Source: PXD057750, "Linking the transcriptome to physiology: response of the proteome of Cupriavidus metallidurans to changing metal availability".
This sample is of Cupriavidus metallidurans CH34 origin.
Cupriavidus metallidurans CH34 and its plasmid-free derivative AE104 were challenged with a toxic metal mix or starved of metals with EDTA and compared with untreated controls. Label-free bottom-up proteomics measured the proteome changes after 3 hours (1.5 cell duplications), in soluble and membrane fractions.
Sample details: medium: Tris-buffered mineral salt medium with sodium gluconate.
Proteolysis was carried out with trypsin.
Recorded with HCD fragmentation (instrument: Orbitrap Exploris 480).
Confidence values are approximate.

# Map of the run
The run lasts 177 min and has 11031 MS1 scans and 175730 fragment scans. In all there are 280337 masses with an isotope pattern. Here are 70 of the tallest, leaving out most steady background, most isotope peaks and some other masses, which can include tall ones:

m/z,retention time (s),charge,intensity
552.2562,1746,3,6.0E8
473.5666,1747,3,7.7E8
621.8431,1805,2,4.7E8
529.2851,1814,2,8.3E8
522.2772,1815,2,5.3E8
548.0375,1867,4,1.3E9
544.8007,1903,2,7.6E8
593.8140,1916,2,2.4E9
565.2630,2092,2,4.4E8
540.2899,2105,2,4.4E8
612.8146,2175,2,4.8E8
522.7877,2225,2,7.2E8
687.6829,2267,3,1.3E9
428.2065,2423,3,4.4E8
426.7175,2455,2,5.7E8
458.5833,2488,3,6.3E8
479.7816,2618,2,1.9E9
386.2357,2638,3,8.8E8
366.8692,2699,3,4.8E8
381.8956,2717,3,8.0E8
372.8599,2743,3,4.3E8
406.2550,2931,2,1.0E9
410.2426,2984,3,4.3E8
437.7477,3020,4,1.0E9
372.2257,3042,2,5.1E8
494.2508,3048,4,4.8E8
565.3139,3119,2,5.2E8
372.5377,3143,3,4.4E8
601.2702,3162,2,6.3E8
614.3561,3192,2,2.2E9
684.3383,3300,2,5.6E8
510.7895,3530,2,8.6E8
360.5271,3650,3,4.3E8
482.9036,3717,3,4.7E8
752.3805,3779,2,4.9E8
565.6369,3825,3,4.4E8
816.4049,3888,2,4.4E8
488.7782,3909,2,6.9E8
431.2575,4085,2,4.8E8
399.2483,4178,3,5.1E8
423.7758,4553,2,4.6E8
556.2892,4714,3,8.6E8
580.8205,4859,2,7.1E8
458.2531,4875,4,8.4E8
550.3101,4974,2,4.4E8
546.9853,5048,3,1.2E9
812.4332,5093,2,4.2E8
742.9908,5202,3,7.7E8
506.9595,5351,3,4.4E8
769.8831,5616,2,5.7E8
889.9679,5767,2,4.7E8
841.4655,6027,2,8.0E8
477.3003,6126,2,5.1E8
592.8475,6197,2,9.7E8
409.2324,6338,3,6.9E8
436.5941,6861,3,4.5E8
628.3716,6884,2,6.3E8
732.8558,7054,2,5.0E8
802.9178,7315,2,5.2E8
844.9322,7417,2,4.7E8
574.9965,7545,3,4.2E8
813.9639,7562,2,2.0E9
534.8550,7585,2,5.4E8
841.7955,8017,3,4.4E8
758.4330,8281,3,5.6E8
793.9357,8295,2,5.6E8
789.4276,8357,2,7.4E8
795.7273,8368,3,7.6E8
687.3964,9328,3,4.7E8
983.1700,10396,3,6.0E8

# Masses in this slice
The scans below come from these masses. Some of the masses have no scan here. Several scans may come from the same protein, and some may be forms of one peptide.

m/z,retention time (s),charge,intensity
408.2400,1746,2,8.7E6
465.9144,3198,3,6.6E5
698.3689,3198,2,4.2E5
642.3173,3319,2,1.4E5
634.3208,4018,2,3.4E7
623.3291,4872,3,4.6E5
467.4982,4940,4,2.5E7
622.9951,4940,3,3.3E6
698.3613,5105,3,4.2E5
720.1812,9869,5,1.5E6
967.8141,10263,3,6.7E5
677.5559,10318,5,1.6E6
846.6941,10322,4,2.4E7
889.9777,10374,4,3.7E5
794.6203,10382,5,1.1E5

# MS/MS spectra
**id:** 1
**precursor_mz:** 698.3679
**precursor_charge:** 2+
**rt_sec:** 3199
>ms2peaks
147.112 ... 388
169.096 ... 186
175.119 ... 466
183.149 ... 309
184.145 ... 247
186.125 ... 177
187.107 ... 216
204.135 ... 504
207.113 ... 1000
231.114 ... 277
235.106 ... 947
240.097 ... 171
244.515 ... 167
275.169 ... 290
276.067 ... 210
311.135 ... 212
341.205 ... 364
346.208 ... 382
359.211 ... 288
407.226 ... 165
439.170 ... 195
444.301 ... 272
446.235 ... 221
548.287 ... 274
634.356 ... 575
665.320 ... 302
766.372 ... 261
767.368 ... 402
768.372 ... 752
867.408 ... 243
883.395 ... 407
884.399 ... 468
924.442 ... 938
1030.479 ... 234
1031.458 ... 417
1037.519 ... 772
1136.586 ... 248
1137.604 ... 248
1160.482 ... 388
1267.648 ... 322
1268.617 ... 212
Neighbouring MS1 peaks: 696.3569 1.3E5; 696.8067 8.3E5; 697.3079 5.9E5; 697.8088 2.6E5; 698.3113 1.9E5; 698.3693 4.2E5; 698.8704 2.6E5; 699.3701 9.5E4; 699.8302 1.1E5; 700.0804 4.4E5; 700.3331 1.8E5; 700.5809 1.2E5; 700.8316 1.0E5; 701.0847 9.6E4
Leading candidate: KMVIGTTGFDAAGK [near certain]
From: 4-hydroxy-tetrahydrodipicolinate reductase (dapB, Q1LJ29)
Assignments: 147.112 = y1 +K, 204.135 = y2 +G, 275.169 = y3 +A, 346.208 = y4 +A, 665.320 = y7 +GFD, 766.372 = y8 +T, 867.408 = y9 +T, 924.442 = y10 +G, 1037.519 = y11 +I, 1136.586 = y12 +V, 1267.648 = y13 +M, 359.211 = b3 +KMV, 187.107 = y2-NH3, 341.205 = b3-H2O

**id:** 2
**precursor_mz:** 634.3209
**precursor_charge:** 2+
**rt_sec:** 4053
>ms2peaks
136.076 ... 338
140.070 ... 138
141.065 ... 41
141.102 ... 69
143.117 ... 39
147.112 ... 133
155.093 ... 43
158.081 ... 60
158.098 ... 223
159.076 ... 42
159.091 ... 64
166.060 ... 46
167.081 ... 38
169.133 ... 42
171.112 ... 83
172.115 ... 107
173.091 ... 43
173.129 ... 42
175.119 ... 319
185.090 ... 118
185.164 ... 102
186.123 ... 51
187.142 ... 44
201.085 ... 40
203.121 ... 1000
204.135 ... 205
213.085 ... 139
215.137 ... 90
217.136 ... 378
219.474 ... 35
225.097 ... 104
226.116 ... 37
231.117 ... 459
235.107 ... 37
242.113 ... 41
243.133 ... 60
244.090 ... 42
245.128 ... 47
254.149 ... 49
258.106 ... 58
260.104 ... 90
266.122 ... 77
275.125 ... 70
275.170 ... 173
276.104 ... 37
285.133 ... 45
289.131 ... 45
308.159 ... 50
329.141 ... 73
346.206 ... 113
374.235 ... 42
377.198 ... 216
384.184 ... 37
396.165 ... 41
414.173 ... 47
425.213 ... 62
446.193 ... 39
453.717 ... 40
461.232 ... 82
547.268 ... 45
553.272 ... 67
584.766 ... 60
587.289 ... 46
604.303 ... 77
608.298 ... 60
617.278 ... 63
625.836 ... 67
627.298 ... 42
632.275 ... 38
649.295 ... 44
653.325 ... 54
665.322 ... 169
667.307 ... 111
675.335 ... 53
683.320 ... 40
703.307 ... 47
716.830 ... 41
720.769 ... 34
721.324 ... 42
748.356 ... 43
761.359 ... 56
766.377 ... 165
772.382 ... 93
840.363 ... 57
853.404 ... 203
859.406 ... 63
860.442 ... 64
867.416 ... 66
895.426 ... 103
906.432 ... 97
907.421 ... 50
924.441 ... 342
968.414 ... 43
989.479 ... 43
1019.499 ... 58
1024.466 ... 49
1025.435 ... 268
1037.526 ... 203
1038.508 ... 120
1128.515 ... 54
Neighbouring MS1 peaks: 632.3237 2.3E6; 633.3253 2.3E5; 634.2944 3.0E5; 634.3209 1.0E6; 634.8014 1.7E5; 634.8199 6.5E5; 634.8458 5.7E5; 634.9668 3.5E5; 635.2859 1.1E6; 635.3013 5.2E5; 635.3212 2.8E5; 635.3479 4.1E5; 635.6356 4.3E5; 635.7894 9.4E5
Against scan 1, this peptide measures about 128.09 Da lighter. Shared peaks include scan 1's y2, y3, y4, y7, y8, y9, y10 and y11. Moved by the same mass: that scan's b3 to 231.117 (b2 here).
Leading candidate: MVIGTTGFDAAGK [near certain]
From: 4-hydroxy-tetrahydrodipicolinate reductase (dapB, Q1LJ29)
Assignments: 147.112 = y1 +K, 204.135 = y2 +G, 275.170 = y3 +A, 346.206 = y4 +A, 461.232 = y5 +D, 608.298 = y6 +F, 665.322 = y7 +G, 766.377 = y8 +T, 867.416 = y9 +T, 924.441 = y10 +G, 1037.526 = y11 +I, 231.117 = b2 +MV, 186.123 = y2-H2O, 748.356 = y8-H2O, 425.213 = y9-H2O++, 906.432 = y10-H2O, 907.421 = y10-NH3, 453.717 = y10-H2O++, 1019.499 = y11-H2O, 203.121 = a2, 258.106 = int. DAA

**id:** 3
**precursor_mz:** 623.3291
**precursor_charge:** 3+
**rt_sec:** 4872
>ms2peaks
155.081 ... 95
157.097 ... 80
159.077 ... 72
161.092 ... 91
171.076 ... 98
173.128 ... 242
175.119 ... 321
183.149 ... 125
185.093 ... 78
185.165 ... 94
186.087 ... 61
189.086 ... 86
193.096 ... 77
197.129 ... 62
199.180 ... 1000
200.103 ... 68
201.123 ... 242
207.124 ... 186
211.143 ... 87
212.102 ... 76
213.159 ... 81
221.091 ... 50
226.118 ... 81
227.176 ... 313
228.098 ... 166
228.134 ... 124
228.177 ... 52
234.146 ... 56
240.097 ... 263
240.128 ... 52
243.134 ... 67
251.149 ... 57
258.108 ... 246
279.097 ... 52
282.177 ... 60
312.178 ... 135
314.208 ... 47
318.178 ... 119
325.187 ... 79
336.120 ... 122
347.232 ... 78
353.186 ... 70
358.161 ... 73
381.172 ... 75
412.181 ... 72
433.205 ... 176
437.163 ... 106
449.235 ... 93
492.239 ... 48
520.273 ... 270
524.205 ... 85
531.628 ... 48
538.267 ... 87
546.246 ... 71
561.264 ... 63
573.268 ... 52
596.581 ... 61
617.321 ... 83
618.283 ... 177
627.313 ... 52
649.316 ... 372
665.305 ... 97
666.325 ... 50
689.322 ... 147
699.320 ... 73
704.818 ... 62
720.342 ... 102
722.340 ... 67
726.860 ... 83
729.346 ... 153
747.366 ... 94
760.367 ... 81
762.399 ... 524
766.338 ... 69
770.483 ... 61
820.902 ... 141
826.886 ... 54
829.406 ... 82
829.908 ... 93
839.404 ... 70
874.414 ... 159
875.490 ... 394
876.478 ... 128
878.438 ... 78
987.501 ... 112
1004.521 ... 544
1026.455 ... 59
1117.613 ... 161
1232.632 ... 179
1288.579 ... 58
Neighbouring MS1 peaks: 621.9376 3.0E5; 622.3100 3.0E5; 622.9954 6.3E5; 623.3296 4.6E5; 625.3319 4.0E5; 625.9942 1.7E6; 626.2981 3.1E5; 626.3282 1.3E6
Leading candidate: LLSTGYDIEIIEAHHR with an M+1 precursor [near certain]
From: 4-hydroxy-tetrahydrodipicolinate reductase (dapB, Q1LJ29)
Assignments: 175.119 = y1 +R, 312.178 = y2 +H, 449.235 = y3 +H, 520.273 = y4 +A, 649.316 = y5 +E, 762.399 = y6 +I, 875.490 = y7 +I, 1004.521 = y8 +E, 1117.613 = y9 +I, 1232.632 = y10 +D, 726.860 = y12++ +GY, 820.902 = y14++ +ST, 227.176 = b2 +LL, 314.208 = b3 +S, 987.501 = y8-NH3, 199.180 = a2, 617.321 = parent-NH3+++, 159.077 = int. TG, 161.092 = int. ST-CO, 171.076 = int. ST-H2O, 173.128 = int. LS-CO, 189.086 = int. ST, 193.096 = int. GY-CO, 201.123 = int. LS, 221.091 = int. GY, 243.134 = int. IE, 279.097 = int. YD, 336.120 = int. GYD, 358.161 = int. DIE, 437.163 = int. TGYD, 228.177 = b2 13C

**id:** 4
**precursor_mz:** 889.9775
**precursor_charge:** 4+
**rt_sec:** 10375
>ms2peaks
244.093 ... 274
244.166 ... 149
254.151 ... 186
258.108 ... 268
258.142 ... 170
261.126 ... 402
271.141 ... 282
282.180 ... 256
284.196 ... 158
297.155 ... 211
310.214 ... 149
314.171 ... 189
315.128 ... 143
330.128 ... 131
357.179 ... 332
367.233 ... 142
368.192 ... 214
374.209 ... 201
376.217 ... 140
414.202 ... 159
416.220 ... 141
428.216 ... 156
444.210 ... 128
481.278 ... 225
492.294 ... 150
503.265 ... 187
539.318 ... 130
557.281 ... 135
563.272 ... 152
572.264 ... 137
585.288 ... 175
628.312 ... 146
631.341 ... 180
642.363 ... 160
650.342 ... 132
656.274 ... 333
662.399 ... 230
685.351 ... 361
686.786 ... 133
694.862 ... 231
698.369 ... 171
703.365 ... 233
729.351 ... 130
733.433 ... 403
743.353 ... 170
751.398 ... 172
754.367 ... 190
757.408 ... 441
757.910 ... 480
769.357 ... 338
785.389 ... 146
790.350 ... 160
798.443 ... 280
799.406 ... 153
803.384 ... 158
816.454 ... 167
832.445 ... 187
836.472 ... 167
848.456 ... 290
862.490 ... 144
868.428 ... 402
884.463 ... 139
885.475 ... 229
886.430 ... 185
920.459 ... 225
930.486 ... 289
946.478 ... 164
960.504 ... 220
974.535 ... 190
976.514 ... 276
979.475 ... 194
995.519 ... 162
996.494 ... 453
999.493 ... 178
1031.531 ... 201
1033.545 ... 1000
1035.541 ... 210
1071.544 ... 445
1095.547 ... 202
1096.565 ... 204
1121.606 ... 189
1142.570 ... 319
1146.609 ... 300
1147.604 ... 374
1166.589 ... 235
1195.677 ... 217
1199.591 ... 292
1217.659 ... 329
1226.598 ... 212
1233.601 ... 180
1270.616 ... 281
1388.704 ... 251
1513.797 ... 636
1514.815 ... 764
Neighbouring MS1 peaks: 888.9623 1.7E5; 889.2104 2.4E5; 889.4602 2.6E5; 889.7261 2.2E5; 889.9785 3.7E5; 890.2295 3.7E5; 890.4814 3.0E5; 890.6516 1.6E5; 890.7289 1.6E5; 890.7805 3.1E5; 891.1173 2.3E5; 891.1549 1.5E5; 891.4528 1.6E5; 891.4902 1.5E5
Leading candidate: M[Oxidation]LIETVLNTDGVTLAGALDVPGAAALGQDAGLFLGR with an M+1 precursor [very likely]
From: 4-hydroxy-tetrahydrodipicolinate reductase (dapB, Q1LJ29)
Assignments: 492.294 = y4, 662.399 = y6 +GL, 733.433 = y7 +A, 848.456 = y8 +D, 976.514 = y9 +Q, 1033.545 = y10 +G, 1146.609 = y11 +L, 1217.659 = y12 +A, 1513.797 = y16, 757.408 = y16++, 261.126 = b2 +M[Oxidation]L, 374.209 = b3 +I, 703.365 = b6 +ETV, 816.454 = b7 +L, 930.486 = b8 +N, 1031.531 = b9 +T, 416.220 = y8-NH3++, 310.214 = b3-CH4SO, 685.351 = b6-H2O, 798.443 = b7-H2O, 885.475 = parent-NH3++++, 244.093 = int. DAG, 258.142 = int. GVT, 297.155 = int. PGAA, 315.128 = int. QDA, 368.192 = int. PGAAA, 444.210 = int. LNTD, 481.278 = int. PGAAAL, 757.910 = y16++ 13C, 1147.604 = y11 13C

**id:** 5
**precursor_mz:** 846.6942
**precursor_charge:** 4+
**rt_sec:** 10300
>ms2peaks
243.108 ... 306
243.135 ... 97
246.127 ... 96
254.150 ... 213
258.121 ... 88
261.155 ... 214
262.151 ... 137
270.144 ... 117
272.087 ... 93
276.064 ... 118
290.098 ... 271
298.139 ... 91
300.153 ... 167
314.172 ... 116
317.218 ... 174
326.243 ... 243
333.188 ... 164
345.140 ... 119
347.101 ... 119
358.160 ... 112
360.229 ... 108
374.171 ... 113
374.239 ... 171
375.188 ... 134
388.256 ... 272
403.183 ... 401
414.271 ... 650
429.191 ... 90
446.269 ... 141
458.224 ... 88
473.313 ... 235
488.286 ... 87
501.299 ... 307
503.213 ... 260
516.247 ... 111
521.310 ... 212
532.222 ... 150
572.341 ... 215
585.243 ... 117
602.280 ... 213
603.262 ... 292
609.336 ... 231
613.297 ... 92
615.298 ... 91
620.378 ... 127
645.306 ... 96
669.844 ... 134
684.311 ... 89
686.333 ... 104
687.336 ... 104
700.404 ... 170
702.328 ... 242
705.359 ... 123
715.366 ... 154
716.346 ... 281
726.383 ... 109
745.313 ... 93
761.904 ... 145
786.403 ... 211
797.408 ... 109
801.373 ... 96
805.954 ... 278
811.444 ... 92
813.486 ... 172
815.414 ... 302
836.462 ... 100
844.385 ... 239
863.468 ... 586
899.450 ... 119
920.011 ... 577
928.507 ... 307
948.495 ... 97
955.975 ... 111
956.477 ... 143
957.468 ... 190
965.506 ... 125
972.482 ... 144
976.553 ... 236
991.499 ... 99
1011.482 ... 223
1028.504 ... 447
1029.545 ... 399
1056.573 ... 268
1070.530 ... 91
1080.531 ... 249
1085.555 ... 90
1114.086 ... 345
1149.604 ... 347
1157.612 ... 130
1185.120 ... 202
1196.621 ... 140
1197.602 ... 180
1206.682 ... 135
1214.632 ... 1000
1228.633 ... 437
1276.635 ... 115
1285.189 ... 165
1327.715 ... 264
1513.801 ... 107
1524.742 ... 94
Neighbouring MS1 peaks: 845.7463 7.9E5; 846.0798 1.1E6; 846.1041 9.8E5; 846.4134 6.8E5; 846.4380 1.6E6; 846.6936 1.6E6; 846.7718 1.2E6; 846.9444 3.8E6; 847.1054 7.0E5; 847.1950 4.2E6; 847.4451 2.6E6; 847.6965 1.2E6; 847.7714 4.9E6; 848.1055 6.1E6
Leading candidate: ISSDIEAVLSAADC[Carbamidomethyl]LIDFTRPEGTLAHLAVAK [near certain]
From: 4-hydroxy-tetrahydrodipicolinate reductase (dapB, Q1LJ29)
Assignments: 317.218 = y3 +VAK, 388.256 = y4 +A, 1206.682 = y12, 805.954 = y15++ +FTR, 863.468 = y16++ +D, 920.011 = y17++ +I, 976.553 = y18++ +L, 1056.573 = y19++ +C[Carbamidomethyl], 1114.086 = y20++ +D, 1149.604 = y21++ +A, 1185.120 = y22++ +A, 1228.633 = y23++ +S, 1285.189 = y24++ +L, 403.183 = b4, 645.306 = b6 +IE, 716.346 = b7 +A, 815.414 = b8 +V, 928.507 = b9 +L, 1157.612 = b12 +SAA, 270.144 = b3-H2O, 797.408 = b8-H2O, 1080.531 = b20-H2O++, 375.188 = a4, 272.087 = int. SSD-H2O, 290.098 = int. SSD, 300.153 = int. EAV, 314.172 = int. IEA, 345.140 = int. SAAD, 347.101 = int. ADC[Carbamidomethyl], 358.160 = int. DIE

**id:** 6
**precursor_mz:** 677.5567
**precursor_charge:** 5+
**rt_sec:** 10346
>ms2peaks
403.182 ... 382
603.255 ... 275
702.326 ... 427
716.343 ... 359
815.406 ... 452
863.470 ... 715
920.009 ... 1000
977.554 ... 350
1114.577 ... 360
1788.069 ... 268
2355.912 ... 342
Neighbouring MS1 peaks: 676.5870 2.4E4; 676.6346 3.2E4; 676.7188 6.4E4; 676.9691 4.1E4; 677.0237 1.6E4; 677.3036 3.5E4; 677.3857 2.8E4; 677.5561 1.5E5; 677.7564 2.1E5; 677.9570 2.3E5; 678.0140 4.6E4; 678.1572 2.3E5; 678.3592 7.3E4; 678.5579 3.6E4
The same neutral mass as scan 5, in a different charge state. The peaks in common include that scan's b4, b7, b8, y16++ and y17++.
Leading candidate: ISSDIEAVLSAADC[Carbamidomethyl]LIDFTRPEGTLAHLAVAK [toss-up]
From: 4-hydroxy-tetrahydrodipicolinate reductase (dapB, Q1LJ29), if the peptide is right
Assignments: 863.470 = y16++, 920.009 = y17++ +I, 403.182 = b4, 716.343 = b7 +IEA, 815.406 = b8 +V

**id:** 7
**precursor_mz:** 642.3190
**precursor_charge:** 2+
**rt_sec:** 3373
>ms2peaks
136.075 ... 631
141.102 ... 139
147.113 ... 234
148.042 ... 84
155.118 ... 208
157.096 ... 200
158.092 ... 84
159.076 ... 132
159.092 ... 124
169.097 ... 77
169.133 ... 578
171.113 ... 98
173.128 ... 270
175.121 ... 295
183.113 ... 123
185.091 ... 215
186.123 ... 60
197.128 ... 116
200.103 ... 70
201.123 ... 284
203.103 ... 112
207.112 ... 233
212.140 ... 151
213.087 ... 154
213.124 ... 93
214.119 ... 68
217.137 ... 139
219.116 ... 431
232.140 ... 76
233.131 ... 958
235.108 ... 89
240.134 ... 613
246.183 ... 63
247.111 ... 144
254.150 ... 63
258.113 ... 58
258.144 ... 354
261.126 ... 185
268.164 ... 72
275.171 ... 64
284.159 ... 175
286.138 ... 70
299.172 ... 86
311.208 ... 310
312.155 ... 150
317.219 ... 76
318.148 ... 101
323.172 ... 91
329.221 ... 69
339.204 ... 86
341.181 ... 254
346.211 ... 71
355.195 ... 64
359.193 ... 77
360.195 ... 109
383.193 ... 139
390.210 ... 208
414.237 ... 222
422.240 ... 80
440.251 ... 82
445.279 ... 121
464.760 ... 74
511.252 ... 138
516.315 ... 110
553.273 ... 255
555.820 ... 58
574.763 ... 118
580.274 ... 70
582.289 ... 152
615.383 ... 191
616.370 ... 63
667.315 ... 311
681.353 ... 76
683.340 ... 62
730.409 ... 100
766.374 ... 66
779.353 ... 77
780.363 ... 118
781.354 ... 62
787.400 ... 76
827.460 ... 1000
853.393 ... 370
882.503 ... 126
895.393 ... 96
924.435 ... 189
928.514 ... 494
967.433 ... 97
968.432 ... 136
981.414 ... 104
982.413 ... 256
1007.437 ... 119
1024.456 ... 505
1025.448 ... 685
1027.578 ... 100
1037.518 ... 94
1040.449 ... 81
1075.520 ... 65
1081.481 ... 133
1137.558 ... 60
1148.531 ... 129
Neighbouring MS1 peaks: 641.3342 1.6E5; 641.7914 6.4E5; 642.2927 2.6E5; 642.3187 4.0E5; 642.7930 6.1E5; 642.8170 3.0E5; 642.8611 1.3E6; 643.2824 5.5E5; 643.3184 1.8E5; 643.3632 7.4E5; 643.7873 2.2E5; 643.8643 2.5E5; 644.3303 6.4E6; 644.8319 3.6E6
Compared with scan 2, the neutral mass is about 16.00 Da heavier. Shared peaks include that scan's y1, y3, y4, y8, y10 and y11. Shifted by that mass: scan 2's b2 to 247.111.
Leading candidate: M[Oxidation]VIGTTGFDAAGK [very likely]
From: 4-hydroxy-tetrahydrodipicolinate reductase (dapB, Q1LJ29)
Assignments: 147.113 = y1 +K, 275.171 = y3 +AG, 346.211 = y4 +A, 766.374 = y8, 924.435 = y10 +GT, 1037.518 = y11 +I, 247.111 = b2 +M[Oxidation]V, 360.195 = b3 +I, 186.123 = y2-H2O, 258.144 = y3-NH3, 183.113 = b2-CH4SO, 219.116 = a2
Another precursor seems to contribute: VGTVTPDVAQAVK [z=2] - 157.096 = b2, 246.183 = y2, 317.219 = y3, 445.279 = y4, 516.315 = y5, 615.383 = y6, 730.409 = y7, 827.460 = y8, 928.514 = y9, 1027.578 = y10

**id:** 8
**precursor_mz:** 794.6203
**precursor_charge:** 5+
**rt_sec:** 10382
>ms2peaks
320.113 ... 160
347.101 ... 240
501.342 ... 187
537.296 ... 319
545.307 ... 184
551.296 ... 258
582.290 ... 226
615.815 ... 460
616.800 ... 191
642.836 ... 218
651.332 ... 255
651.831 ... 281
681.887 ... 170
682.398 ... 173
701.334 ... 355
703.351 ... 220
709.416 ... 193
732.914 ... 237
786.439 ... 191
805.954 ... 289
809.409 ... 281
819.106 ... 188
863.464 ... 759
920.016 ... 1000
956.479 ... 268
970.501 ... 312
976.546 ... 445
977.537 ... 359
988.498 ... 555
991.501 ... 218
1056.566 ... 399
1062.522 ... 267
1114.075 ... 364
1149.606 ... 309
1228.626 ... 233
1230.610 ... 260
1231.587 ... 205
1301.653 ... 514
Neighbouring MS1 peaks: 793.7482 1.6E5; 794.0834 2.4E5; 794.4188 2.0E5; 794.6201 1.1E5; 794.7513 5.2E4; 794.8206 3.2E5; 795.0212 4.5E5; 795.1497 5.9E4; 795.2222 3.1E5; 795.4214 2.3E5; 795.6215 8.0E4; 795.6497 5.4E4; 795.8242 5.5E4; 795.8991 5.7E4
Leading candidate: ETGIK[Carbamidomethyl]ISSDIEAVLSAADC[Carbamidomethyl]LIDFTRPEGTLAHLAVAK [long shot]; alternatively [Carbamidomethyl]-ETGIKISSDIEAVLSAADC[Carbamidomethyl]LIDFTRPEGTLAHLAVAK [long shot]
The fragments leave the site open.
From: 4-hydroxy-tetrahydrodipicolinate reductase (dapB, Q1LJ29), if the peptide is right
Assignments (top candidate): 501.342 = y5, 681.887 = y13++, 805.954 = y15++ +FT, 863.464 = y16++ +D, 920.016 = y17++ +I, 976.546 = y18++ +L, 1056.566 = y19++ +C[Carbamidomethyl], 1114.075 = y20++ +D, 1149.606 = y21++ +A, 1228.626 = y23++ +SA, 786.439 = b7, 988.498 = b9 +SD, 551.296 = b10++ +I, 1230.610 = b11 +E, 615.815 = b11++, 1301.653 = b12 +A, 651.332 = b12++, 970.501 = b9-H2O, 347.101 = int. ADC[Carbamidomethyl], 651.831 = b12++ 13C

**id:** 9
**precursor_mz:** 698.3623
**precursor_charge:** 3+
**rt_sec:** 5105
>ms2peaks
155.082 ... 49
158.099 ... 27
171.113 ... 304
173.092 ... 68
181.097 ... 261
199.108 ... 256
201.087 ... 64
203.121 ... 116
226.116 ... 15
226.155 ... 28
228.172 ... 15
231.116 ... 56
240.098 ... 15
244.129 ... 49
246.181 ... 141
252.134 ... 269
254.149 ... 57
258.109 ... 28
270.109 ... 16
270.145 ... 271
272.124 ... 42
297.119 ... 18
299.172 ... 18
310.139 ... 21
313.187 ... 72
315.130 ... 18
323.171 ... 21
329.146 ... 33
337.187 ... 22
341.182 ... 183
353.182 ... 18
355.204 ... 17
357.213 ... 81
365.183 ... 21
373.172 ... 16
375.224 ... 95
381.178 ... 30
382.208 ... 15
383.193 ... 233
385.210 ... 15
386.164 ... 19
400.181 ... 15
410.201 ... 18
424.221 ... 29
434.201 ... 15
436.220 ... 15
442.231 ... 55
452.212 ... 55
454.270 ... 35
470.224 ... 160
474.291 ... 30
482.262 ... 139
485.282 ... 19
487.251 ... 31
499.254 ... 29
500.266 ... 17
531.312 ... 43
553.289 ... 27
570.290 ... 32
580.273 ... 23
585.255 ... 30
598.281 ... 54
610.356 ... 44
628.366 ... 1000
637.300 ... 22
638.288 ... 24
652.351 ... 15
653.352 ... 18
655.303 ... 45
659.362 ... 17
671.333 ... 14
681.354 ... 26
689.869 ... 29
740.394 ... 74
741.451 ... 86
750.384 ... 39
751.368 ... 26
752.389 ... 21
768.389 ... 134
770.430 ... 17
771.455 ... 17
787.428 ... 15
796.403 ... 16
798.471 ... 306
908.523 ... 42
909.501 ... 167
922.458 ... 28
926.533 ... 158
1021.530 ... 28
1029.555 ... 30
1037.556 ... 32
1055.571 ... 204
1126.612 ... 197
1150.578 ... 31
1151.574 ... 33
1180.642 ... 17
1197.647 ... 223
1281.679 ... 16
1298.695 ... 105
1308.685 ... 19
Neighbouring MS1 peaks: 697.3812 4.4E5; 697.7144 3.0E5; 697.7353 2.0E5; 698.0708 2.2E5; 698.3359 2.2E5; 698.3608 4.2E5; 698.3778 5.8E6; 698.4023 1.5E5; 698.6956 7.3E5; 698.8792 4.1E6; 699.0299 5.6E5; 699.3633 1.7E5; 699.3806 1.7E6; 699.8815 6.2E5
Leading candidate: MVIGTTGFDAAGK[Carbamidomethyl]QALADAAK [toss-up]
From: 4-hydroxy-tetrahydrodipicolinate reductase (dapB, Q1LJ29), if the peptide is right
Assignments: 659.362 = y7, 787.428 = y8 +Q, 1029.555 = y10 +GK[Carbamidomethyl], 796.403 = y16++, 231.116 = b2 +MV, 385.210 = y8-H2O++, 203.121 = a2

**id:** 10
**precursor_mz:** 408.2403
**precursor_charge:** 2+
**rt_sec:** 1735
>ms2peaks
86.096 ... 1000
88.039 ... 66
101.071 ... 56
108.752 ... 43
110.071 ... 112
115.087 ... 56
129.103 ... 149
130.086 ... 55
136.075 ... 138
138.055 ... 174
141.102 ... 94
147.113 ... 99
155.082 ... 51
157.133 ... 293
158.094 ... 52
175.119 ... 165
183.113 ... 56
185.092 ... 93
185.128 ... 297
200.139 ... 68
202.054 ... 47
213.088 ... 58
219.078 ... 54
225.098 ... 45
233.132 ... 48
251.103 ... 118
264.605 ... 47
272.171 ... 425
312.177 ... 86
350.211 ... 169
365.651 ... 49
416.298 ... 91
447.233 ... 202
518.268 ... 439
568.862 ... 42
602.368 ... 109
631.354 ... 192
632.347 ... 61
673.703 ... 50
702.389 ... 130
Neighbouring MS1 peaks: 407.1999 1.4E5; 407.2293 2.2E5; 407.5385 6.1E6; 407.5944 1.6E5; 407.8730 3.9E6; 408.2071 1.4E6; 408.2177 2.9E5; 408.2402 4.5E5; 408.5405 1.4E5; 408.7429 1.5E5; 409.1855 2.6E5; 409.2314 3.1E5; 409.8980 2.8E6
Leading candidate: IAIAGASGR [near certain]
From: 4-hydroxy-tetrahydrodipicolinate reductase (dapB, Q1LJ29)
Assignments: 175.119 = y1 +R, 447.233 = y5, 518.268 = y6 +A, 631.354 = y7 +I, 702.389 = y8 +A, 185.128 = b2 +IA, 158.094 = y1-NH3, 157.133 = a2, 86.096 = imm L/I

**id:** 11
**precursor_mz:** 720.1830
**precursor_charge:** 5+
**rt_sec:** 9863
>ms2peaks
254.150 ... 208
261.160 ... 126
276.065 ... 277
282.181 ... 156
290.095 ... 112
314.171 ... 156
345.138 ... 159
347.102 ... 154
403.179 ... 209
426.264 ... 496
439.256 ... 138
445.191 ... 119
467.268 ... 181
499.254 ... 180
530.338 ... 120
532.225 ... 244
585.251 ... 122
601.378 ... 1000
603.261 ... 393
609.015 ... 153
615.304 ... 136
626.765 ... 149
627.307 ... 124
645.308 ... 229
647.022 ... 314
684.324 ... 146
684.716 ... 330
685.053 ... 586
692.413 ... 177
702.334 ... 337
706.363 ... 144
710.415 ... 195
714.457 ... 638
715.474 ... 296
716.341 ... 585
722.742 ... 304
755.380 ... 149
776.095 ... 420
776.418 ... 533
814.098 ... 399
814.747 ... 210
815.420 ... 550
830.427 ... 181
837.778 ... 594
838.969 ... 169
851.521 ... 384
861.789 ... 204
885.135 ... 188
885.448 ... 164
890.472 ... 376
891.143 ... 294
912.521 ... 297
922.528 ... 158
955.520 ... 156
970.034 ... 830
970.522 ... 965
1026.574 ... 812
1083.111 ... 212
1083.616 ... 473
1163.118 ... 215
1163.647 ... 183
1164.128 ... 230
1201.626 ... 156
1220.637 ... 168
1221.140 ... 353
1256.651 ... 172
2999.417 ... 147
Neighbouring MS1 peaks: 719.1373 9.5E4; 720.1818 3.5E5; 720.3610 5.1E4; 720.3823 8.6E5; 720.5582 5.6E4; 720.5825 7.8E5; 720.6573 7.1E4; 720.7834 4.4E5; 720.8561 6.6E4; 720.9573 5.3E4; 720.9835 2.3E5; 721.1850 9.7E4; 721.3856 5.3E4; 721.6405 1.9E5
Relative to scan 5, this peptide measures about 213.13 Da heavier. The peaks in common include that scan's b4, b6, b7 and b8. Moved by the same mass, divided by the ion's charge: that scan's y3 to 530.338 (y4 here), y4 to 601.378 (y5 here), y15++ to 912.521 (y16++ here), y16++ to 970.034 (y17++ here), y17++ to 1026.574 (y18++ here).
Leading candidate: ISSDIEAVLSAADC[Carbamidomethyl]LIDFTRPEGTLAHLAVAK[Carbamidomethyl]R [likely]
From: 4-hydroxy-tetrahydrodipicolinate reductase (dapB, Q1LJ29), if the peptide is right
Assignments: 530.338 = y4, 601.378 = y5 +A, 714.457 = y6 +L, 851.521 = y7 +H, 426.264 = y7++, 710.415 = y13++, 838.969 = y15++ +TR, 912.521 = y16++ +F, 970.034 = y17++ +D, 647.022 = y17+++, 1026.574 = y18++ +I, 684.716 = y18+++, 1083.111 = y19++ +L, 1163.118 = y20++ +C[Carbamidomethyl], 1220.637 = y21++ +D, 814.098 = y21+++, 837.778 = y22+++ +A, 890.472 = y24+++ +SA, 403.179 = b4, 645.308 = b6 +IE, 716.341 = b7 +A, 815.420 = b8 +V, 627.307 = b6-H2O, 276.065 = int. DC[Carbamidomethyl], 314.171 = int. IEA, 345.138 = int. SAAD, 347.102 = int. ADC[Carbamidomethyl], 445.191 = int. SDIE, 685.053 = y18+++ 13C, 1083.616 = y19++ 13C, 1221.140 = y21++ 13C

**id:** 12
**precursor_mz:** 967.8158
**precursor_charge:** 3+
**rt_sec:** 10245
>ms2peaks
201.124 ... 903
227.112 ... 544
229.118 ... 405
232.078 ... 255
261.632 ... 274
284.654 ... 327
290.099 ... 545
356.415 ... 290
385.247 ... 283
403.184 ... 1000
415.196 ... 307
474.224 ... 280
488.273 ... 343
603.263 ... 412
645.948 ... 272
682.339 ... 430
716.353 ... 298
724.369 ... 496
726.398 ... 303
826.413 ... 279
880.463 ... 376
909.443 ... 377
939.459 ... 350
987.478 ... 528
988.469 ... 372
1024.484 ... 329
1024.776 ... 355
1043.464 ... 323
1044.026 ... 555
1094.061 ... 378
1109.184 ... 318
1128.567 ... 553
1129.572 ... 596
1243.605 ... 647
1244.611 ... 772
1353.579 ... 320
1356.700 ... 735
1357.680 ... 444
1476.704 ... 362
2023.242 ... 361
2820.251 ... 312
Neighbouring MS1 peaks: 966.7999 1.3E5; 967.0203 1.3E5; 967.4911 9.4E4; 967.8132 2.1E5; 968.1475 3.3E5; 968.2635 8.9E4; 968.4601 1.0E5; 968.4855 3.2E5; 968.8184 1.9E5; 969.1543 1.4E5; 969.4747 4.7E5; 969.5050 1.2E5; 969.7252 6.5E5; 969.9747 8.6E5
Relative to scan 5, the neutral mass is about 482.32 Da lighter. Recurring here: that scan's b4 and b7. Moved by the same mass, divided by the ion's charge: that scan's y12 to 724.369 (y7 here), y23++ to 987.478 (y18++ here), y24++ to 1044.026 (y19++ here).
Leading candidate: ISSDIEAVLSAADC[Carbamidomethyl]LIDFTRPEGTLAH [very likely]
From: 4-hydroxy-tetrahydrodipicolinate reductase (dapB, Q1LJ29)
Assignments: 227.112 = y2 +AH, 724.369 = y7, 880.463 = y8 +R, 1128.567 = y10 +FT, 1243.605 = y11 +D, 1356.700 = y12 +I, 987.478 = y18++, 1044.026 = y19++ +L, 201.124 = b2 +IS, 403.184 = b4 +SD, 716.353 = b7 +IEA, 726.398 = y13-H2O++, 1129.572 = b21-NH3++, 229.118 = int. DI, 290.099 = int. SSD, 1244.611 = y11 13C

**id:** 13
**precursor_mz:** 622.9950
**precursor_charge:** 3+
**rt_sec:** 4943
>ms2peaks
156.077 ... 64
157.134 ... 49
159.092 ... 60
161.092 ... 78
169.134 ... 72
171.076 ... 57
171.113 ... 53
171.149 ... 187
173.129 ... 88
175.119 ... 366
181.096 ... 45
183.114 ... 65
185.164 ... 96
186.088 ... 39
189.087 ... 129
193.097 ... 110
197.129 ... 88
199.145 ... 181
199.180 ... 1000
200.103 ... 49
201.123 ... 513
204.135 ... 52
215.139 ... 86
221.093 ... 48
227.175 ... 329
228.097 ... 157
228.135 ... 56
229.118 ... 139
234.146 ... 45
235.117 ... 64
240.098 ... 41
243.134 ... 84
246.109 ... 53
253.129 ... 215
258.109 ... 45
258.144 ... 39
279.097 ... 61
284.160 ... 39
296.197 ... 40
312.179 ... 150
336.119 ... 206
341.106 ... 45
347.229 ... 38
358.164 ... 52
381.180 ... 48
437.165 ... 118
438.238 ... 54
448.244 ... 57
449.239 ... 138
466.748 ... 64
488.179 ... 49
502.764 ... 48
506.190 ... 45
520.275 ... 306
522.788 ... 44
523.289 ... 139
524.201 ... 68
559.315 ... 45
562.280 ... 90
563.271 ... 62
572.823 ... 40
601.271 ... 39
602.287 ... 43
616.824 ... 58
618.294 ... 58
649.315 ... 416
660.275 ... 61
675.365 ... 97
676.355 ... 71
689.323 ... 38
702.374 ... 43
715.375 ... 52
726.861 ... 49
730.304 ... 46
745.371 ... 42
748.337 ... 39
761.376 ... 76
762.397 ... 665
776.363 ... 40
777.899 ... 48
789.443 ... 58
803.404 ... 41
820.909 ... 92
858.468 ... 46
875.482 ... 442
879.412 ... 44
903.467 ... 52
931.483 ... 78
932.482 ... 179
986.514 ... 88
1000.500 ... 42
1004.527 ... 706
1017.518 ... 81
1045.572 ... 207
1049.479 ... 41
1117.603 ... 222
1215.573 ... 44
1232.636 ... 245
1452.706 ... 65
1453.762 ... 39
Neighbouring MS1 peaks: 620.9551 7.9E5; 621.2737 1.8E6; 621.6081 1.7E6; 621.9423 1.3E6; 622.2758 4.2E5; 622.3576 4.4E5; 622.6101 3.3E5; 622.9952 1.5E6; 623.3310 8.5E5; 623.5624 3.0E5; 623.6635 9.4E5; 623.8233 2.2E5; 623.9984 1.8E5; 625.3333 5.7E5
Leading candidate: LLSTGYDIEIIEAHHR [near certain]
From: 4-hydroxy-tetrahydrodipicolinate reductase (dapB, Q1LJ29)
Assignments: 175.119 = y1 +R, 312.179 = y2 +H, 449.239 = y3 +H, 520.275 = y4 +A, 649.315 = y5 +E, 762.397 = y6 +I, 875.482 = y7 +I, 438.238 = y7++, 1004.527 = y8 +E, 502.764 = y8++, 1117.603 = y9 +I, 559.315 = y9++, 1232.636 = y10 +D, 616.824 = y10++, 1452.706 = y12 +GY, 726.861 = y12++, 820.909 = y14++ +ST, 227.175 = b2 +LL, 745.371 = y6-NH3, 858.468 = y7-NH3, 986.514 = y8-H2O, 296.197 = b3-H2O, 199.180 = a2, 161.092 = int. ST-CO, 171.076 = int. ST-H2O, 173.129 = int. LS-CO, 183.114 = int. LS-H2O, 189.087 = int. ST, 193.097 = int. GY-CO, 201.123 = int. LS, 215.139 = int. IE-CO, 221.093 = int. GY, 228.097 = int. STG-H2O, 229.118 = int. DI, 243.134 = int. IE, 246.109 = int. STG, 279.097 = int. YD, 336.119 = int. GYD, 437.165 = int. TGYD

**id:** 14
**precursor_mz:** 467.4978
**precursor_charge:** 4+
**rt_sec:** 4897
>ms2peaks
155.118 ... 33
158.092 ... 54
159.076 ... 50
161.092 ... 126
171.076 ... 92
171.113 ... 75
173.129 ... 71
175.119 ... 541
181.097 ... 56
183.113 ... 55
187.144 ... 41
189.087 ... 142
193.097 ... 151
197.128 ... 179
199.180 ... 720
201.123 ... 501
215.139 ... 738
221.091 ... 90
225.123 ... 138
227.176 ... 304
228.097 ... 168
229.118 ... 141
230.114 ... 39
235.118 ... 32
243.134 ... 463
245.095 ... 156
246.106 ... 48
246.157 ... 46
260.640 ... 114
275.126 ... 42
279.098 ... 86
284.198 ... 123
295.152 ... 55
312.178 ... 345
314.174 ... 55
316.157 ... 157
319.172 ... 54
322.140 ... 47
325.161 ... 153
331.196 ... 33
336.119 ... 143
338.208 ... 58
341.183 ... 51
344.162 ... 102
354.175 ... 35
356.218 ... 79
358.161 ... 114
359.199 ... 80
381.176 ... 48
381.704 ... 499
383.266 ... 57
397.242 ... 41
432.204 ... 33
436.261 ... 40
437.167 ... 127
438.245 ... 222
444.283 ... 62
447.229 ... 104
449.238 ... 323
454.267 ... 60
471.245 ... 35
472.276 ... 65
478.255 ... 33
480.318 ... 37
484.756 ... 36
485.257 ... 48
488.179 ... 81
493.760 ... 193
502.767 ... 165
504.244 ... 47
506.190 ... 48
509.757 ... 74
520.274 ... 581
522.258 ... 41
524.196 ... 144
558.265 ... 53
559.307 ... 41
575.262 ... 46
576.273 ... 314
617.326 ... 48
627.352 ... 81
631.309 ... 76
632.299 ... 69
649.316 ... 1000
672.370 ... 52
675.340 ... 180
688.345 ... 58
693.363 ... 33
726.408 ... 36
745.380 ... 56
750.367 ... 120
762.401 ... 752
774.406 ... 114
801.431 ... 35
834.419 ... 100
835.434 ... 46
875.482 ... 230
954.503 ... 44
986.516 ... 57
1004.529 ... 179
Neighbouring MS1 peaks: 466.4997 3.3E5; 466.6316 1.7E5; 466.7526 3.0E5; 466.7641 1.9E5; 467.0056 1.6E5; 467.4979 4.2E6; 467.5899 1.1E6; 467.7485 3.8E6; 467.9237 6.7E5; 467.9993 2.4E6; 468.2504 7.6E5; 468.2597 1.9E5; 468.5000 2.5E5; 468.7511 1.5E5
The same neutral mass as scan 13, at another charge. Shared peaks include scan 13's y4, y5, y6, y7, y7++, y8, y8++ and y9++.
Leading candidate: LLSTGYDIEIIEAHHR [near certain]
From: 4-hydroxy-tetrahydrodipicolinate reductase (dapB, Q1LJ29)
Assignments: 175.119 = y1 +R, 312.178 = y2 +H, 449.238 = y3 +H, 225.123 = y3++, 520.274 = y4 +A, 260.640 = y4++, 649.316 = y5 +E, 325.161 = y5++, 762.401 = y6 +I, 381.704 = y6++, 875.482 = y7 +I, 438.245 = y7++, 1004.529 = y8 +E, 502.767 = y8++, 559.307 = y9++ +I, 227.176 = b2 +LL, 472.276 = b5 +STG, 750.367 = b7 +YD, 158.092 = y1-NH3, 295.152 = y2-NH3, 631.309 = y5-H2O, 316.157 = y5-H2O++, 745.380 = y6-NH3, 986.516 = y8-H2O, 493.760 = y8-H2O++, 397.242 = b4-H2O, 454.267 = b5-H2O, 617.326 = b6-H2O, 199.180 = a2, 444.283 = a5, 159.076 = int. TG, 161.092 = int. ST-CO, 171.076 = int. ST-H2O, 173.129 = int. LS-CO, 183.113 = int. LS-H2O, 189.087 = int. ST, 193.097 = int. GY-CO, 201.123 = int. LS, 215.139 = int. IE-CO, 221.091 = int. GY, 228.097 = int. STG-H2O, 229.118 = int. DI, 243.134 = int. IE, 246.106 = int. STG, 275.126 = int. HH, 279.098 = int. YD, 322.140 = int. TGY, 336.119 = int. GYD, 338.208 = int. IEI-H2O, 356.218 = int. IEI, 358.161 = int. DIE, 437.167 = int. TGYD, 471.245 = int. DIEI, 485.257 = int. EIIE

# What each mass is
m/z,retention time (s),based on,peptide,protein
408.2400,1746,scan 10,IAIAGASGR,dapB
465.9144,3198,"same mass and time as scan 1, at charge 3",KMVIGTTGFDAAGK,dapB
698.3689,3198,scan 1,KMVIGTTGFDAAGK,dapB
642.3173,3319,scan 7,M[Oxidation]VIGTTGFDAAGK,dapB
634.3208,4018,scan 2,MVIGTTGFDAAGK,dapB
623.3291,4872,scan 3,LLSTGYDIEIIEAHHR with an M+1 precursor,dapB
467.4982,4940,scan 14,LLSTGYDIEIIEAHHR,dapB
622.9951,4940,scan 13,LLSTGYDIEIIEAHHR,dapB
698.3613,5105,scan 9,MVIGTTGFDAAGK[Carbamidomethyl]QALADAAK (only a guess),"dapB, if the peptide is right"
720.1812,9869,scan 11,ISSDIEAVLSAADC[Carbamidomethyl]LIDFTRPEGTLAHLAVAK[Carbamidomethyl]R (uncertain),"dapB, if the peptide is right"
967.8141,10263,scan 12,ISSDIEAVLSAADC[Carbamidomethyl]LIDFTRPEGTLAH,dapB
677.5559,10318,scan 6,ISSDIEAVLSAADC[Carbamidomethyl]LIDFTRPEGTLAHLAVAK (uncertain),"dapB, if the peptide is right"
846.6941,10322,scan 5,ISSDIEAVLSAADC[Carbamidomethyl]LIDFTRPEGTLAHLAVAK,dapB
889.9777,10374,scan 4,M[Oxidation]LIETVLNTDGVTLAGALDVPGAAALGQDAGLFLGR with an M+1 precursor,dapB
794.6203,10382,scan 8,ETGIK[Carbamidomethyl]ISSDIEAVLSAADC[Carbamidomethyl]LIDFTRPEGTLAHLAVAK (only a guess),"dapB, if the peptide is right"

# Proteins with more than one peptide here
- Scans 1, 2, 3, 4, 5, 7, 10, 12, 13 and 14: 7 peptides of 4-hydroxy-tetrahydrodipicolinate reductase (dapB, Q1LJ29). These scans cover residues 3-11, 15-50, 56-87, 92-105 and 140-155 of its 265 residues. Scans 6, 8, 9 and 11 may belong here too.